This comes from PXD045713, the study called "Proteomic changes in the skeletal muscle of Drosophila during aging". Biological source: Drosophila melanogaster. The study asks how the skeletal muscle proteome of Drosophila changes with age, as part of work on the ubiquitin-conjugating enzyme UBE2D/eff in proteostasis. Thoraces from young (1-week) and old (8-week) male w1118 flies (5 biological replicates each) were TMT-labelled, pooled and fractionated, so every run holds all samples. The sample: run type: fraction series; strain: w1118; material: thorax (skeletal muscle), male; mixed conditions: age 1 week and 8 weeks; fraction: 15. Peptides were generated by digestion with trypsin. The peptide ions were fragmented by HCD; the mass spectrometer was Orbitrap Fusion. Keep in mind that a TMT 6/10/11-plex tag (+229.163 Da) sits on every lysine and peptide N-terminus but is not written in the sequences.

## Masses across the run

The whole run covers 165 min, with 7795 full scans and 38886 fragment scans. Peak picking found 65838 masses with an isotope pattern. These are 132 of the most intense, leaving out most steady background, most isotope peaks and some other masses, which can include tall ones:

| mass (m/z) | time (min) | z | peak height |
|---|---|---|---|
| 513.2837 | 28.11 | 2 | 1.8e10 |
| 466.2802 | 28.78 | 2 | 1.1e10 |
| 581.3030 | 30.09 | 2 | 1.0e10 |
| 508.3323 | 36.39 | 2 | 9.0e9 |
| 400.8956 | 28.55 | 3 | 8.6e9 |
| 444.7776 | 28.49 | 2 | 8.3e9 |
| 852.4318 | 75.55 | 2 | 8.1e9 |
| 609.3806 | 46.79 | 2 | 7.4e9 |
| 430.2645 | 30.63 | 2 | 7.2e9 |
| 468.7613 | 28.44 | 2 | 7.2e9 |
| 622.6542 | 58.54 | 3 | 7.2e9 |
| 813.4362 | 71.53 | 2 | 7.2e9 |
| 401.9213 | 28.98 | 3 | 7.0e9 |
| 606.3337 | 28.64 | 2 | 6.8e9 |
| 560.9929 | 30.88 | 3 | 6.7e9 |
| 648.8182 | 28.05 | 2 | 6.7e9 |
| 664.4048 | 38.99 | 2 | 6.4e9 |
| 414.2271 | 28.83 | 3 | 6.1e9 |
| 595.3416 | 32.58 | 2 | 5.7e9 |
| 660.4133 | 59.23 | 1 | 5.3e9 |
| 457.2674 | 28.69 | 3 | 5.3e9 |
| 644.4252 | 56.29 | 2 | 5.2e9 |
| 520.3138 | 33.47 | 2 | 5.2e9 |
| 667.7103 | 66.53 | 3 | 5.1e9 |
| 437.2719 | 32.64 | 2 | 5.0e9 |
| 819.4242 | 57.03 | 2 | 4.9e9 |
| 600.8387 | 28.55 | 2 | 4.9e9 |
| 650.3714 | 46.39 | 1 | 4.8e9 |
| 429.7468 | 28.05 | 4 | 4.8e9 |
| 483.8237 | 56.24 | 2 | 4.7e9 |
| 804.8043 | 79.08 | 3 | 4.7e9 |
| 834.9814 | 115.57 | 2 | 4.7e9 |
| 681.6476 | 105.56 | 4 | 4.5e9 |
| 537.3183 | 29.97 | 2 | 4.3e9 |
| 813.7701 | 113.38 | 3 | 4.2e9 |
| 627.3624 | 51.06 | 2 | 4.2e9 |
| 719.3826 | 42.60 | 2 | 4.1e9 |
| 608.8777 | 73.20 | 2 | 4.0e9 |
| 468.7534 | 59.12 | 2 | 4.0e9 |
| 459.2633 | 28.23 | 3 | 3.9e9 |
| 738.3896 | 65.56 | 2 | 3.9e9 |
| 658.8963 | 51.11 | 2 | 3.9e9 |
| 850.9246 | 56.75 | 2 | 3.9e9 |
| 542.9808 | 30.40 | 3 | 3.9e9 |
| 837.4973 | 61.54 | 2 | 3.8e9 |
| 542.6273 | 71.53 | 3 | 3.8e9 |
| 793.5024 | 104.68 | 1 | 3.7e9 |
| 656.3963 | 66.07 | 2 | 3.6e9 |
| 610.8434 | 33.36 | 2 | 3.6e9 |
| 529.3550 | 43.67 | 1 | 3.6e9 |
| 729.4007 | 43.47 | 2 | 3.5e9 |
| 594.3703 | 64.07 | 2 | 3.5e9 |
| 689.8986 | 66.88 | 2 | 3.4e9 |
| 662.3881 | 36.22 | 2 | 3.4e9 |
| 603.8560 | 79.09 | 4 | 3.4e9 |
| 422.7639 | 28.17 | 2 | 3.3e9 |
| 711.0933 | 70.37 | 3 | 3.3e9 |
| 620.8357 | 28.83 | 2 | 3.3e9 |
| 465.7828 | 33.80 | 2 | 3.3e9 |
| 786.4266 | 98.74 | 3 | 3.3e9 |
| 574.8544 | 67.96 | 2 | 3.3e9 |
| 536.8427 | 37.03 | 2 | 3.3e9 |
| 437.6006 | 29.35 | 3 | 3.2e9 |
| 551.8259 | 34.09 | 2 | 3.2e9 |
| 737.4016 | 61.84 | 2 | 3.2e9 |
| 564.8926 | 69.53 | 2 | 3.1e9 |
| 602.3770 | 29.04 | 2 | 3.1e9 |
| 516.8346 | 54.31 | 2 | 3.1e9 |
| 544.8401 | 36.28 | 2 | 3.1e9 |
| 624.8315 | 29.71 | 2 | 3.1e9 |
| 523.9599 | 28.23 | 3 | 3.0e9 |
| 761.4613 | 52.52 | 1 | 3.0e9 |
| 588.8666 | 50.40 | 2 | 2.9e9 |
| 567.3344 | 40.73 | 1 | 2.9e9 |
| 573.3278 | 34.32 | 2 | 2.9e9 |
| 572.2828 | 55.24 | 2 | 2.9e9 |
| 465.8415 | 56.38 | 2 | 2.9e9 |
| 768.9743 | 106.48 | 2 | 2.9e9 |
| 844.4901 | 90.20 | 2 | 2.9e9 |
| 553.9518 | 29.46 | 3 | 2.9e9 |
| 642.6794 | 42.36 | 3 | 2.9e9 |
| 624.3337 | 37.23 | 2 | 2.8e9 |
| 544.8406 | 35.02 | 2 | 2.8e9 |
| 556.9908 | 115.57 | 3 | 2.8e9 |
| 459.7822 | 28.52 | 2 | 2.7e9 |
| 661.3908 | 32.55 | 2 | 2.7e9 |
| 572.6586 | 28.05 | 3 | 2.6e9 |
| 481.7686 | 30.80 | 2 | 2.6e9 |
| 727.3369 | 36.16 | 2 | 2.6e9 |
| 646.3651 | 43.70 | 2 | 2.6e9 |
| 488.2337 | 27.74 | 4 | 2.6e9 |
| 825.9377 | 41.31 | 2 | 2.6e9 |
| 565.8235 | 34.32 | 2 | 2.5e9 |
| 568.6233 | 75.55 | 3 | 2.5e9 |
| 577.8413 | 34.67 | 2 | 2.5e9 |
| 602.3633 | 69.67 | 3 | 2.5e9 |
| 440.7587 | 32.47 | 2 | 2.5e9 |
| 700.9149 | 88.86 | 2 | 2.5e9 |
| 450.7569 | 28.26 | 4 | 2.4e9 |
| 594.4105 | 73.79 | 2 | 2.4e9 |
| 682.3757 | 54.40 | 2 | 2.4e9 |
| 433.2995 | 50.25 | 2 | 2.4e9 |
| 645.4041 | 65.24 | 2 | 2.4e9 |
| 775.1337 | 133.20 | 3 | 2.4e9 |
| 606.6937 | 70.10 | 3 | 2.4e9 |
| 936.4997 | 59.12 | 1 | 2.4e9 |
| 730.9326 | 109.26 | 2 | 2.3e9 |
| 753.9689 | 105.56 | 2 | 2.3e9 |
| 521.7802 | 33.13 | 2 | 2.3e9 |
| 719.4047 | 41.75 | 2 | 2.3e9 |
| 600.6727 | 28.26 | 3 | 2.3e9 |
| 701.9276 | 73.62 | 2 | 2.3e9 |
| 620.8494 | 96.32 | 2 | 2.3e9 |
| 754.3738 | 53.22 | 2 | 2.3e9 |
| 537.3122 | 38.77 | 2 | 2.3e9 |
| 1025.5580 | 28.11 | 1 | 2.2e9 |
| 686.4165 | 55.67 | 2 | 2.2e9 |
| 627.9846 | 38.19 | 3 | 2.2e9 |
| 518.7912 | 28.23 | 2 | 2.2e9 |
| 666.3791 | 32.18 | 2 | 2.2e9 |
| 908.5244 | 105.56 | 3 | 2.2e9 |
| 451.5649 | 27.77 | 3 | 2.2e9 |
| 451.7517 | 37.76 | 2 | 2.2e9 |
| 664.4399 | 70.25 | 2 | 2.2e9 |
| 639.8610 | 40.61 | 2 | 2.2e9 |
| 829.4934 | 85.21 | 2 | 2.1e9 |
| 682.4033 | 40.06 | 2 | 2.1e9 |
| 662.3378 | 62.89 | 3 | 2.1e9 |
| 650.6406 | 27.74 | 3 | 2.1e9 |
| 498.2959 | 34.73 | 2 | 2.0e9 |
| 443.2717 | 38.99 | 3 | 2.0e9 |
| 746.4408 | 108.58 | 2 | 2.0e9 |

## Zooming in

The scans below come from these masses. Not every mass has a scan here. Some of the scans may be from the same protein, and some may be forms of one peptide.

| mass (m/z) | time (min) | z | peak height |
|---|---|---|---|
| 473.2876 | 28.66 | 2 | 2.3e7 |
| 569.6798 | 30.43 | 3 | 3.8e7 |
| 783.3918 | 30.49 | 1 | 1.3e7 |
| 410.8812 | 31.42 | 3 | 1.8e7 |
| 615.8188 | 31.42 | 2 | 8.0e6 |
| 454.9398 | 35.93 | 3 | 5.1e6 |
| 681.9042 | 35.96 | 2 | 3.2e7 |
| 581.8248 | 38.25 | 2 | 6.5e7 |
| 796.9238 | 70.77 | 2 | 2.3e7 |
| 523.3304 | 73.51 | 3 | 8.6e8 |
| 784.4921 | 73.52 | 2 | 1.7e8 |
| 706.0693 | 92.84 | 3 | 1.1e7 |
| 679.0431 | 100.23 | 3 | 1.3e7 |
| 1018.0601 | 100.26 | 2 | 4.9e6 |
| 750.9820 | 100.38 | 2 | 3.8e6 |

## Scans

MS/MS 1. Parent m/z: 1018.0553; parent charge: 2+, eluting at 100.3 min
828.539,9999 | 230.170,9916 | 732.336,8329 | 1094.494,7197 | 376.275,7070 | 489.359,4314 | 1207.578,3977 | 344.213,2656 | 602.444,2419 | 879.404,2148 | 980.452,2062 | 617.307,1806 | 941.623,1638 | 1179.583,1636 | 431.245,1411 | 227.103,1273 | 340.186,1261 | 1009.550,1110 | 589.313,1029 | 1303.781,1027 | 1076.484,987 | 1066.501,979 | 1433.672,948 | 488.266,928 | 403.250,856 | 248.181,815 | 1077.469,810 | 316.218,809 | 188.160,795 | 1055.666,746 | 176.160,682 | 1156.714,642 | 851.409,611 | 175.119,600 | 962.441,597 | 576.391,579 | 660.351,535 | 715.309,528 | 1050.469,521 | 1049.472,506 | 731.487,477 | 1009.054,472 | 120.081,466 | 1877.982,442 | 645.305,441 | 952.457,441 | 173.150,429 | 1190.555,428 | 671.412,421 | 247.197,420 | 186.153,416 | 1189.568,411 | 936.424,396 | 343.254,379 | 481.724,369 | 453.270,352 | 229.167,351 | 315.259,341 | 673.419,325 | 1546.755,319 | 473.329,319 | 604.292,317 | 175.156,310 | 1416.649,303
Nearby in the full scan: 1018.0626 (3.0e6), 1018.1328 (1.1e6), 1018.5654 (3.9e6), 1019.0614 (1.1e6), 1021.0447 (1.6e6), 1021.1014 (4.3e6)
Putative peptide: NSGEDFTNLPEILK (0.99)
Explained peaks: 120.081: immonium F, 227.103: internal PE, 230.170: tag ion, 316.218: a1, 340.186: internal LPE, 344.213: b1, 376.275: y1, 403.250: a2, 431.245: b2, 453.270: internal LPEI, 488.266: b3, 489.359: y2, 589.313: a4, 602.444: y3, 617.307: b4, 715.309: b5-NH3, 731.487: y4, 732.336: b5, 828.539: y5, 851.409: a6, 879.404: b6, 941.623: y6, 952.457: a7, 962.441: b7-H2O, 980.452: b7, 1009.054: parent-H2O++, 1009.550: parent-NH3++, 1055.666: y7, 1066.501: a8, 1076.484: b8-H2O, 1077.469: b8-NH3, 1094.494: b8, 1156.714: y8, 1179.583: a9, 1189.568: b9-H2O, 1190.555: b9-NH3, 1207.578: b9, 1303.781: y9, 1416.649: b11-NH3, 1433.672: b11, 1546.755: b12

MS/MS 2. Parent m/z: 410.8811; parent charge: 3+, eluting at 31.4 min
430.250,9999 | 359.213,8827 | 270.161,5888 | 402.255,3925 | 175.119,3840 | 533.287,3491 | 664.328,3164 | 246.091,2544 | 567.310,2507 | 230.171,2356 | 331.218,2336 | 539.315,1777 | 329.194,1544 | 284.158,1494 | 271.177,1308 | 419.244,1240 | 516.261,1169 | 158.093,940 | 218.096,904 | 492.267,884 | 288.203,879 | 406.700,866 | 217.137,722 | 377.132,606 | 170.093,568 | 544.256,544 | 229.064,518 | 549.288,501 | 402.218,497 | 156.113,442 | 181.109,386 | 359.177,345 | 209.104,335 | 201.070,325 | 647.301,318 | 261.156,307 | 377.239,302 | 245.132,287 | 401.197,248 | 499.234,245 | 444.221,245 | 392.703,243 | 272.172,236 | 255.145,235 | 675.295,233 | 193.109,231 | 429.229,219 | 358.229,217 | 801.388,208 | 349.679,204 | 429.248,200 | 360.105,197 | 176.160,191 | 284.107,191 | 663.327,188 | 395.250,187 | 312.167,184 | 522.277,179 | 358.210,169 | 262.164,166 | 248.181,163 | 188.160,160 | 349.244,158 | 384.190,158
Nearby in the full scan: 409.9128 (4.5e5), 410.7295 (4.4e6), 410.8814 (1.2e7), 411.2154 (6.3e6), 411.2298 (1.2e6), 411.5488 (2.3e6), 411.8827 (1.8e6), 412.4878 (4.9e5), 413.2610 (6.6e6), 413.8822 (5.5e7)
Putative peptide: EAHMNMLR (0.99)
Explained peaks: 158.093: y1-NH3, 175.119: y1, 181.109: internal AH-CO, 209.104: internal AH, 217.137: internal ML-CO, 218.096: internal MN-CO, 230.171: tag ion, 245.132: internal ML, 246.091: internal MN, 271.177: y2-NH3, 284.158: b3++, 288.203: y2, 331.218: a1, 349.679: b4++, 359.177: internal NML, 359.213: b1, 377.132: internal MNM, 401.197: y6++, 402.218: y3-NH3, 402.255: a2, 406.700: b5++, 419.244: y3, 430.250: b2, 516.261: y4-NH3, 533.287: y4, 539.315: a3, 567.310: b3, 647.301: y5-NH3, 664.328: y5, 801.388: y6

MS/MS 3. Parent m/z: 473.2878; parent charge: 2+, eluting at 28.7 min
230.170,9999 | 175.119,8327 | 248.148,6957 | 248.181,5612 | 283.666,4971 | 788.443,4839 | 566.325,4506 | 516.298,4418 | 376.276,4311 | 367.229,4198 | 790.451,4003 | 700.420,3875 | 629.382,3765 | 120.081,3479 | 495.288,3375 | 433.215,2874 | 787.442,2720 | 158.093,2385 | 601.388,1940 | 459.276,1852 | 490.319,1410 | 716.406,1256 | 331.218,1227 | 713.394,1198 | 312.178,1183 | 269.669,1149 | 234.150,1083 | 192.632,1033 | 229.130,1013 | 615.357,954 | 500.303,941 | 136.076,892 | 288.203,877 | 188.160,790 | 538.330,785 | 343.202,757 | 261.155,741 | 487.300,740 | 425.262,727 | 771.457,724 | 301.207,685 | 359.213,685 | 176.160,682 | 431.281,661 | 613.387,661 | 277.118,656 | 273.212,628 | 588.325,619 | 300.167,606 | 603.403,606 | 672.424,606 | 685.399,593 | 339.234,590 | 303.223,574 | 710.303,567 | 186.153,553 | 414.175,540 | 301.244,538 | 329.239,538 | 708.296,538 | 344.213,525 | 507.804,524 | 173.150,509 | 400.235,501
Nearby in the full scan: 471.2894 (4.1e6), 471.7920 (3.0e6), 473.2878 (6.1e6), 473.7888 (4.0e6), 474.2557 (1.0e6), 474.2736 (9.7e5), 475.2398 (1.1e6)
Putative peptide: TQGLAAR (0.98)
Explained peaks: 158.093: y1-NH3, 175.119: y1, 229.130: y2-NH3, 230.170: tag ion, 300.167: y3-NH3, 303.223: a1, 331.218: b1, 431.281: a2, 459.276: b2, 487.300: y5, 516.298: b3, 601.388: a4, 615.357: y6, 629.382: b4, 672.424: a5, 700.420: b5, 771.457: b6

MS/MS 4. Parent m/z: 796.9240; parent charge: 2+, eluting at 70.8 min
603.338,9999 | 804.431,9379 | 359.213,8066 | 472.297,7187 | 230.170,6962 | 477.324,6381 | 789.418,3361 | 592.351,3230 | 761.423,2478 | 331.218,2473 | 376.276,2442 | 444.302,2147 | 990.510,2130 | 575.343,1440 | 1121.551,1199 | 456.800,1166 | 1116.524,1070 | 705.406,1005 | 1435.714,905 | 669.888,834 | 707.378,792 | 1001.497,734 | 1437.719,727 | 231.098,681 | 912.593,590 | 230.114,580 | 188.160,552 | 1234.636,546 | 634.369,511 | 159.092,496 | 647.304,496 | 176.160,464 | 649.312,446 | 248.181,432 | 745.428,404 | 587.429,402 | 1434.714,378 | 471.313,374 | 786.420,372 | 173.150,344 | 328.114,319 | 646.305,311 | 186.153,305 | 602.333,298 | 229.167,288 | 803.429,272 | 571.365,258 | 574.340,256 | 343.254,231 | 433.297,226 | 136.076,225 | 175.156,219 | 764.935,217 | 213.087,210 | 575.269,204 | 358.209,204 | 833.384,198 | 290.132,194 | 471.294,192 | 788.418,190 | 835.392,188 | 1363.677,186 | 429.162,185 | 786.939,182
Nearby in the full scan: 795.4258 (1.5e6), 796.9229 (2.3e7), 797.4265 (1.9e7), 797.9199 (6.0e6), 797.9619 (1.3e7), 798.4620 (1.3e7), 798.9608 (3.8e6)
Putative peptide: EIMWPDDTK (0.99)
Explained peaks: 159.092: immonium W, 213.087: internal PD, 230.170: tag ion, 328.114: internal PDD, 331.218: a1, 359.213: b1, 376.276: y1, 429.162: internal PDDT, 444.302: a2, 472.297: b2, 477.324: y2, 574.340: y3-H2O, 575.343: a3, 592.351: y3, 603.338: b3, 707.378: y4, 761.423: a4, 786.420: y5-H2O, 788.418: parent-NH3++, 789.418: b4, 804.431: y5, 990.510: y6, 1001.497: b6, 1116.524: b7, 1121.551: y7, 1234.636: y8

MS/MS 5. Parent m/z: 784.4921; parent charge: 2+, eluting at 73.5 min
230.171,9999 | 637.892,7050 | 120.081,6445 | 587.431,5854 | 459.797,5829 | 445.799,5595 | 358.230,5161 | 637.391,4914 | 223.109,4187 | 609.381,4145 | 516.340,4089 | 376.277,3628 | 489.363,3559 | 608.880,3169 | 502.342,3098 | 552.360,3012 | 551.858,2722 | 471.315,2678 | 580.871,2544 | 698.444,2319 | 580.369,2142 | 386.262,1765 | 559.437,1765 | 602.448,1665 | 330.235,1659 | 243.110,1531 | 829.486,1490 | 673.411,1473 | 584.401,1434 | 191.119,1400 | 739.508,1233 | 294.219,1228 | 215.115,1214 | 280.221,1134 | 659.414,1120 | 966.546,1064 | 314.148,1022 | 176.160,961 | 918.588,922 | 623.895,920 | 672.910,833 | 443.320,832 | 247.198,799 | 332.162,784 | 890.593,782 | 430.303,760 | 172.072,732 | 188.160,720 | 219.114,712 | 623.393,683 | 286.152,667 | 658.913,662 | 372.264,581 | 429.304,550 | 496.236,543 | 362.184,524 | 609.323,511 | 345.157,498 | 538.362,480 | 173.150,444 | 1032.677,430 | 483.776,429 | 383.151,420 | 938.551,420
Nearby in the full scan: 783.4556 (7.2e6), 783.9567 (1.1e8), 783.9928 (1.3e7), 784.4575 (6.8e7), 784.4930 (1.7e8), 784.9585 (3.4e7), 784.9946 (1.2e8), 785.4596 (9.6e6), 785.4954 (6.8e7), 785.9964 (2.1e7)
Putative peptide: QILNMHIIK (0.99)
Explained peaks: 230.171: tag ion, 330.235: a1, 358.230: b1, 376.277: y1, 383.151: internal NMH, 443.320: a2, 471.315: b2, 483.776: b6++, 489.363: y2, 496.236: internal LNMH, 584.401: b3, 602.448: y3, 698.444: b4, 739.508: y4, 829.486: b5, 938.551: a6, 966.546: b6

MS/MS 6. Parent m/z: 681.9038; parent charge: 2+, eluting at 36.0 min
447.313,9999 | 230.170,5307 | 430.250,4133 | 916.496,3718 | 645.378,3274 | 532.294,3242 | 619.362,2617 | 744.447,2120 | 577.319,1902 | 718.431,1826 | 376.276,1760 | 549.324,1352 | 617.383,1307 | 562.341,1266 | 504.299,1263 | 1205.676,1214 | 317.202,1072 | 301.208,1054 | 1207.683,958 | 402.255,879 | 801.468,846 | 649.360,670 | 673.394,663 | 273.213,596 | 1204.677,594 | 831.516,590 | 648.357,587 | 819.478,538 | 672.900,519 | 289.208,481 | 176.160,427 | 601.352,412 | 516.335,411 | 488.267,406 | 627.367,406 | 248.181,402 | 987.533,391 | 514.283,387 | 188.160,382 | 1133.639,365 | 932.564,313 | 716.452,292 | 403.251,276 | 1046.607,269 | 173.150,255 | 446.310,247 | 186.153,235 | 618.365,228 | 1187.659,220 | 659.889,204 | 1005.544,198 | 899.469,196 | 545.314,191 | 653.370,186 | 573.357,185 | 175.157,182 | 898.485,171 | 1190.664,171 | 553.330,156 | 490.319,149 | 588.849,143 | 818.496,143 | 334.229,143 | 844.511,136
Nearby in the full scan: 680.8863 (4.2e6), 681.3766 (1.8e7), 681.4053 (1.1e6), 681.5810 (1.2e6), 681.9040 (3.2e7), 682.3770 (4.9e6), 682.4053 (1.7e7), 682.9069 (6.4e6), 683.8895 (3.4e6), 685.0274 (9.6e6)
Putative peptide: SNTIVGDAK (0.99)
Explained peaks: 230.170: tag ion, 289.208: a1, 317.202: b1, 376.276: y1, 403.251: a2, 447.313: y2, 504.299: a3, 514.283: b3-H2O, 532.294: b3, 545.314: y3-NH3, 562.341: y3, 601.352: y4-H2O, 617.383: a4, 619.362: y4, 627.367: b4-H2O, 645.378: b4, 672.900: parent-H2O++, 673.394: parent-NH3++, 716.452: a5, 718.431: y5, 744.447: b5, 801.468: b6, 831.516: y6, 898.485: b7-H2O, 899.469: b7-NH3, 916.496: b7, 932.564: y7, 987.533: b8, 1046.607: y8

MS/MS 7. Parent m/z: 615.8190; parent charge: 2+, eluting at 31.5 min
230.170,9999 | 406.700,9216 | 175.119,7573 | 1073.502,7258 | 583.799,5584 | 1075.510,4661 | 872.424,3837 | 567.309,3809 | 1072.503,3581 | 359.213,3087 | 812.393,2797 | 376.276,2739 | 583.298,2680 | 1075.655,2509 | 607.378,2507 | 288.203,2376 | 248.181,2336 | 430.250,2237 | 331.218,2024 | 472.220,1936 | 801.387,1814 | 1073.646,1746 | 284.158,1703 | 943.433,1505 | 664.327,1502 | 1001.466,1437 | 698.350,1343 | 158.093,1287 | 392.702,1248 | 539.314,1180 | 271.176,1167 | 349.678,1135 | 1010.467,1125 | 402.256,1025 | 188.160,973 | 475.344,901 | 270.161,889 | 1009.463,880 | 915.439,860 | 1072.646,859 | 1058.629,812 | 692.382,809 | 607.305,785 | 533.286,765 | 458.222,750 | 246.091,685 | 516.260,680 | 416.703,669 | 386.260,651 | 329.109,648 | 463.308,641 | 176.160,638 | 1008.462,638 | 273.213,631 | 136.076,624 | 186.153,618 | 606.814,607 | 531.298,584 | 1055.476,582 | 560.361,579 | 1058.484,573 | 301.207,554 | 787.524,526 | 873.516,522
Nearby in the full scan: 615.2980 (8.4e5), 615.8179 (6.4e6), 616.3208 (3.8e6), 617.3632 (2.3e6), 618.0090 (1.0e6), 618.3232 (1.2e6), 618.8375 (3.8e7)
The same neutral mass as scan 2, in a different charge state and at about the same time. The peaks in common include that scan's b3, b4++, b5++, y1, y2, y4, y5 and y6.
Putative peptide: EAHMNMLR (0.99)
Explained peaks: 158.093: y1-NH3, 175.119: y1, 230.170: tag ion, 246.091: internal MN, 271.176: y2-NH3, 288.203: y2, 331.218: a1, 349.678: b4++, 359.213: b1, 402.256: a2, 406.700: b5++, 430.250: b2, 472.220: b6++, 516.260: y4-NH3, 533.286: y4, 539.314: a3, 567.309: b3, 606.814: parent-H2O++, 607.305: parent-NH3++, 664.327: y5, 698.350: b4, 801.387: y6, 812.393: b5, 872.424: y7, 915.439: a6, 943.433: b6

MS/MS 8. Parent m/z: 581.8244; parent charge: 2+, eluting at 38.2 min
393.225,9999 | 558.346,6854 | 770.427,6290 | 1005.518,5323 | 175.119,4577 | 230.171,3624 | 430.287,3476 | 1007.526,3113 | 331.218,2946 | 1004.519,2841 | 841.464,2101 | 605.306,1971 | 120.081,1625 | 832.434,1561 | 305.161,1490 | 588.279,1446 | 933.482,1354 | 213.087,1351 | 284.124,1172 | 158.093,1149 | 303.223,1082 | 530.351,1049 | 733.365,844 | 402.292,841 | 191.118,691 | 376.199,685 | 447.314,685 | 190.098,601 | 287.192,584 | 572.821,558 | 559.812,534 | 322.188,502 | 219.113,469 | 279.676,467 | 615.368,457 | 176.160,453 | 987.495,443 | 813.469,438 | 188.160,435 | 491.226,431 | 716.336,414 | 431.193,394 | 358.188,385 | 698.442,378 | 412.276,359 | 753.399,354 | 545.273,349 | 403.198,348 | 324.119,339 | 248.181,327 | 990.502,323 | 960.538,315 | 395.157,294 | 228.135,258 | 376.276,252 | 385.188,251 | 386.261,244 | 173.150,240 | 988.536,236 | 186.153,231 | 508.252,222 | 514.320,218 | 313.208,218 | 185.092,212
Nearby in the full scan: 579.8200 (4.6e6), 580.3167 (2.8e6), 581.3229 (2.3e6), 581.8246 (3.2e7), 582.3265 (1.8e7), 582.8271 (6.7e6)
Putative peptide: TVQPDAFR (0.99)
Explained peaks: 120.081: immonium F, 158.093: y1-NH3, 175.119: y1, 185.092: internal PD-CO, 191.118: internal AF-CO, 213.087: internal PD, 219.113: internal AF, 228.135: internal VQ, 230.171: tag ion, 284.124: internal PDA, 303.223: a1, 305.161: y2-NH3, 322.188: y2, 331.218: b1, 376.199: y3-NH3, 393.225: y3, 402.292: a2, 412.276: b2-H2O, 430.287: b2, 431.193: internal PDAF, 491.226: y4-NH3, 508.252: y4, 530.351: a3, 558.346: b3, 572.821: parent-H2O++, 588.279: y5-NH3, 605.306: y5, 716.336: y6-NH3, 733.365: y6, 753.399: b5-NH3, 770.427: b5, 813.469: a6, 832.434: y7, 841.464: b6, 960.538: a7, 988.536: b7

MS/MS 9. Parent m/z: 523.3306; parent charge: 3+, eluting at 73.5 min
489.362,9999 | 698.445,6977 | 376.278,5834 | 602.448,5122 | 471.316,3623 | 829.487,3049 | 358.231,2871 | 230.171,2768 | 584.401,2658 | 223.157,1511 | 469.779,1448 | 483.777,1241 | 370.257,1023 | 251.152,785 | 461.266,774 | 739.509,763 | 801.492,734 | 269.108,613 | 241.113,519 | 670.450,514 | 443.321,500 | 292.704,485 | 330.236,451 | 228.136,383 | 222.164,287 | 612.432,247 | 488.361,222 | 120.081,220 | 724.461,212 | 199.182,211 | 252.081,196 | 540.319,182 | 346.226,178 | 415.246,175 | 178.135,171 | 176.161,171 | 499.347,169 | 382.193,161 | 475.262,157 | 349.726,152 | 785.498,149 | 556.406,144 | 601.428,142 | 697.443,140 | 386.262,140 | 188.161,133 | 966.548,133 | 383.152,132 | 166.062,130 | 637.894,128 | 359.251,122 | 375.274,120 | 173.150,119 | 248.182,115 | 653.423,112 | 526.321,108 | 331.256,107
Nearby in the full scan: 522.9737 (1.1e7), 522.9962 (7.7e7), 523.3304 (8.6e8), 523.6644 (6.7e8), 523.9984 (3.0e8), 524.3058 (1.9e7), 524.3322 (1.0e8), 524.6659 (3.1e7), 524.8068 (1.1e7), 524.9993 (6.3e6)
Same neutral mass as scan 5, at another charge and at about the same time. The peaks in common include that scan's b4, b5, b6, b6++, y1, y2, y3 and y4.
Putative peptide: QILNMHIIK (0.99)
Explained peaks: 223.157: internal HI-CO, 228.136: internal LN, 230.171: tag ion, 241.113: internal MH-CO, 251.152: internal HI, 269.108: internal MH, 330.236: a1, 358.231: b1, 359.251: y1-NH3, 370.257: y4++, 376.278: y1, 382.193: internal MHI, 383.152: internal NMH, 443.321: a2, 471.316: b2, 475.262: b6-NH3++, 483.777: b6++, 489.362: y2, 540.319: b7++, 556.406: a3, 584.401: b3, 602.448: y3, 670.450: a4, 698.445: b4, 739.509: y4, 801.492: a5, 829.487: b5, 966.548: b6

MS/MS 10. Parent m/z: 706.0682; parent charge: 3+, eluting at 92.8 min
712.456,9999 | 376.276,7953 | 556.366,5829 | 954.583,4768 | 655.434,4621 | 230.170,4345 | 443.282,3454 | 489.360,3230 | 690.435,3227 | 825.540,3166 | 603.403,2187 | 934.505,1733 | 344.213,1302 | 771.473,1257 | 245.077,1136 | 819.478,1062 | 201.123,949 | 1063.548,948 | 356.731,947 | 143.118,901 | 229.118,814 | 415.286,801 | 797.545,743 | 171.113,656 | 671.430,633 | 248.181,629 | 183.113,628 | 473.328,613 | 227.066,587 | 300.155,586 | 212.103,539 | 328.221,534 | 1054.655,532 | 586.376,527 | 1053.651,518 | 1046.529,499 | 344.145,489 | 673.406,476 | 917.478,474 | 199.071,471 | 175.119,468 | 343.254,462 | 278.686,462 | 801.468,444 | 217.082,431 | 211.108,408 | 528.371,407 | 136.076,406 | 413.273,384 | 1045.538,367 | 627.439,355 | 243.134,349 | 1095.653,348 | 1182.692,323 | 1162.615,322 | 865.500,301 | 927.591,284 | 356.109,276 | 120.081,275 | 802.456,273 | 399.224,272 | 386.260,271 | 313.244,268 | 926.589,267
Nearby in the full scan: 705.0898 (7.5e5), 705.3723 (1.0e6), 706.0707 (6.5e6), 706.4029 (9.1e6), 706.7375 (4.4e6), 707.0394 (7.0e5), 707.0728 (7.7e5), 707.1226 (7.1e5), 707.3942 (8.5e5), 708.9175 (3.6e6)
Putative peptide: NVLVGIEVEDESNLK (0.99)
Explained peaks: 143.118: internal GI-CO, 171.113: internal GI, 199.071: internal ES-H2O, 201.123: internal EV-CO, 211.108: internal EV-H2O, 217.082: internal ES, 227.066: internal ED-H2O, 229.118: internal EV, 230.170: tag ion, 243.134: internal IE, 245.077: internal ED, 300.155: internal GIE, 344.145: internal VED, 344.213: b1, 376.276: y1, 399.224: internal VGIE, 415.286: a2, 443.282: b2, 489.360: y2, 528.371: a3, 556.366: b3, 586.376: y3-NH3, 603.403: y3, 627.439: a4, 655.434: b4, 673.406: y4-NH3, 690.435: y4, 712.456: b5, 797.545: a6, 801.468: y5-H2O, 802.456: y5-NH3, 819.478: y5, 825.540: b6, 917.478: y6-NH3, 926.589: a7, 927.591: a7 M+1, 934.505: y6, 954.583: b7, 1045.538: y7-H2O, 1046.529: y7-NH3, 1053.651: b8, 1054.655: b8 M+1, 1063.548: y7, 1162.615: y8, 1182.692: b9

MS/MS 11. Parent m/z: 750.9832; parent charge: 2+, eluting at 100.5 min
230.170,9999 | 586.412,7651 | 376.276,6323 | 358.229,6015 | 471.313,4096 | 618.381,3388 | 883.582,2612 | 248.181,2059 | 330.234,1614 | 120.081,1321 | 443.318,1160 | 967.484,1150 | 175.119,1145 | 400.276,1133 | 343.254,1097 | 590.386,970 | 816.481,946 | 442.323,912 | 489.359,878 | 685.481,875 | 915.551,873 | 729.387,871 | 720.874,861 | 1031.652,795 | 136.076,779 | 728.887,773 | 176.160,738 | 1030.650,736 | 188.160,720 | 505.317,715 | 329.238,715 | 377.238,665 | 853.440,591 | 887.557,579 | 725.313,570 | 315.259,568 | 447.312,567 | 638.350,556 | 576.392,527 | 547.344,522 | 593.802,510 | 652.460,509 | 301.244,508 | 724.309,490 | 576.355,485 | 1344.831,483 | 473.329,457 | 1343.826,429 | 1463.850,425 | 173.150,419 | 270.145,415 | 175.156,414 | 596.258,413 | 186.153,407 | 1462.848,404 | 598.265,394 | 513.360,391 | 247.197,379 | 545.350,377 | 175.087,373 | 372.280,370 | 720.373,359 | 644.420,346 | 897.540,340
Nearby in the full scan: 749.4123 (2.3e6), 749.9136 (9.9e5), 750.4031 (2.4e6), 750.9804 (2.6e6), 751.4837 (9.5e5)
Putative peptide: QIFPTVPLK (0.99)
Explained peaks: 120.081: immonium F, 230.170: tag ion, 330.234: a1, 358.229: b1, 376.276: y1, 443.318: a2, 471.313: b2, 489.359: y2, 586.412: y3, 590.386: a3, 618.381: b3, 685.481: y4, 816.481: b5, 883.582: y6, 887.557: a6, 897.540: b6-H2O, 915.551: b6, 1030.650: y7, 1031.652: y7 M+1

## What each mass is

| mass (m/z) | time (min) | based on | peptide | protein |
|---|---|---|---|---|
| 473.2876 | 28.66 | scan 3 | TQGLAAR | ArgRS |
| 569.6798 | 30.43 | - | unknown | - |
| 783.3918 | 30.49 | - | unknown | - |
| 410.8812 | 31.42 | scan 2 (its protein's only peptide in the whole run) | EAHMNMLR | beta-Man (rests on one peptide) |
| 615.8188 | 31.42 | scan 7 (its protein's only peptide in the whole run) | EAHMNMLR | beta-Man (rests on one peptide) |
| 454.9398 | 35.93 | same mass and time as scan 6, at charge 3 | SNTIVGDAK | Fas1 |
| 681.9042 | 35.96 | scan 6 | SNTIVGDAK | Fas1 |
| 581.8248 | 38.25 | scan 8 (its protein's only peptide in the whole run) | TVQPDAFR | FI17836p1 (Q9VCR4) (rests on one peptide) |
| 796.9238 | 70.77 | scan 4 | EIMWPDDTK | ArgRS |
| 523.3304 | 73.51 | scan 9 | QILNMHIIK | Fas1 |
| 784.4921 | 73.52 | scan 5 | QILNMHIIK | Fas1 |
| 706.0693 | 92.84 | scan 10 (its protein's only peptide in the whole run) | NVLVGIEVEDESNLK | CYLD (rests on one peptide) |
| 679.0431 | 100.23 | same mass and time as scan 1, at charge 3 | NSGEDFTNLPEILK | ArgRS |
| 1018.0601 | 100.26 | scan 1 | NSGEDFTNLPEILK | ArgRS |
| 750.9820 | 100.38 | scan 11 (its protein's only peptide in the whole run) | QIFPTVPLK | LRR (rests on one peptide) |

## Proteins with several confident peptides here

- Scans 1, 3 and 4: 3 peptides of Probable arginine--tRNA ligase, cytoplasmic (ArgRS, Q9VXN4). These scans cover residues 18-24, 366-374 and 553-566 of its 665 residues.
- Scans 5, 6 and 9: 2 peptides of Fasciclin-1 (Fas1, P10674). These scans cover residues 273-281 and 384-392 of its 652 residues.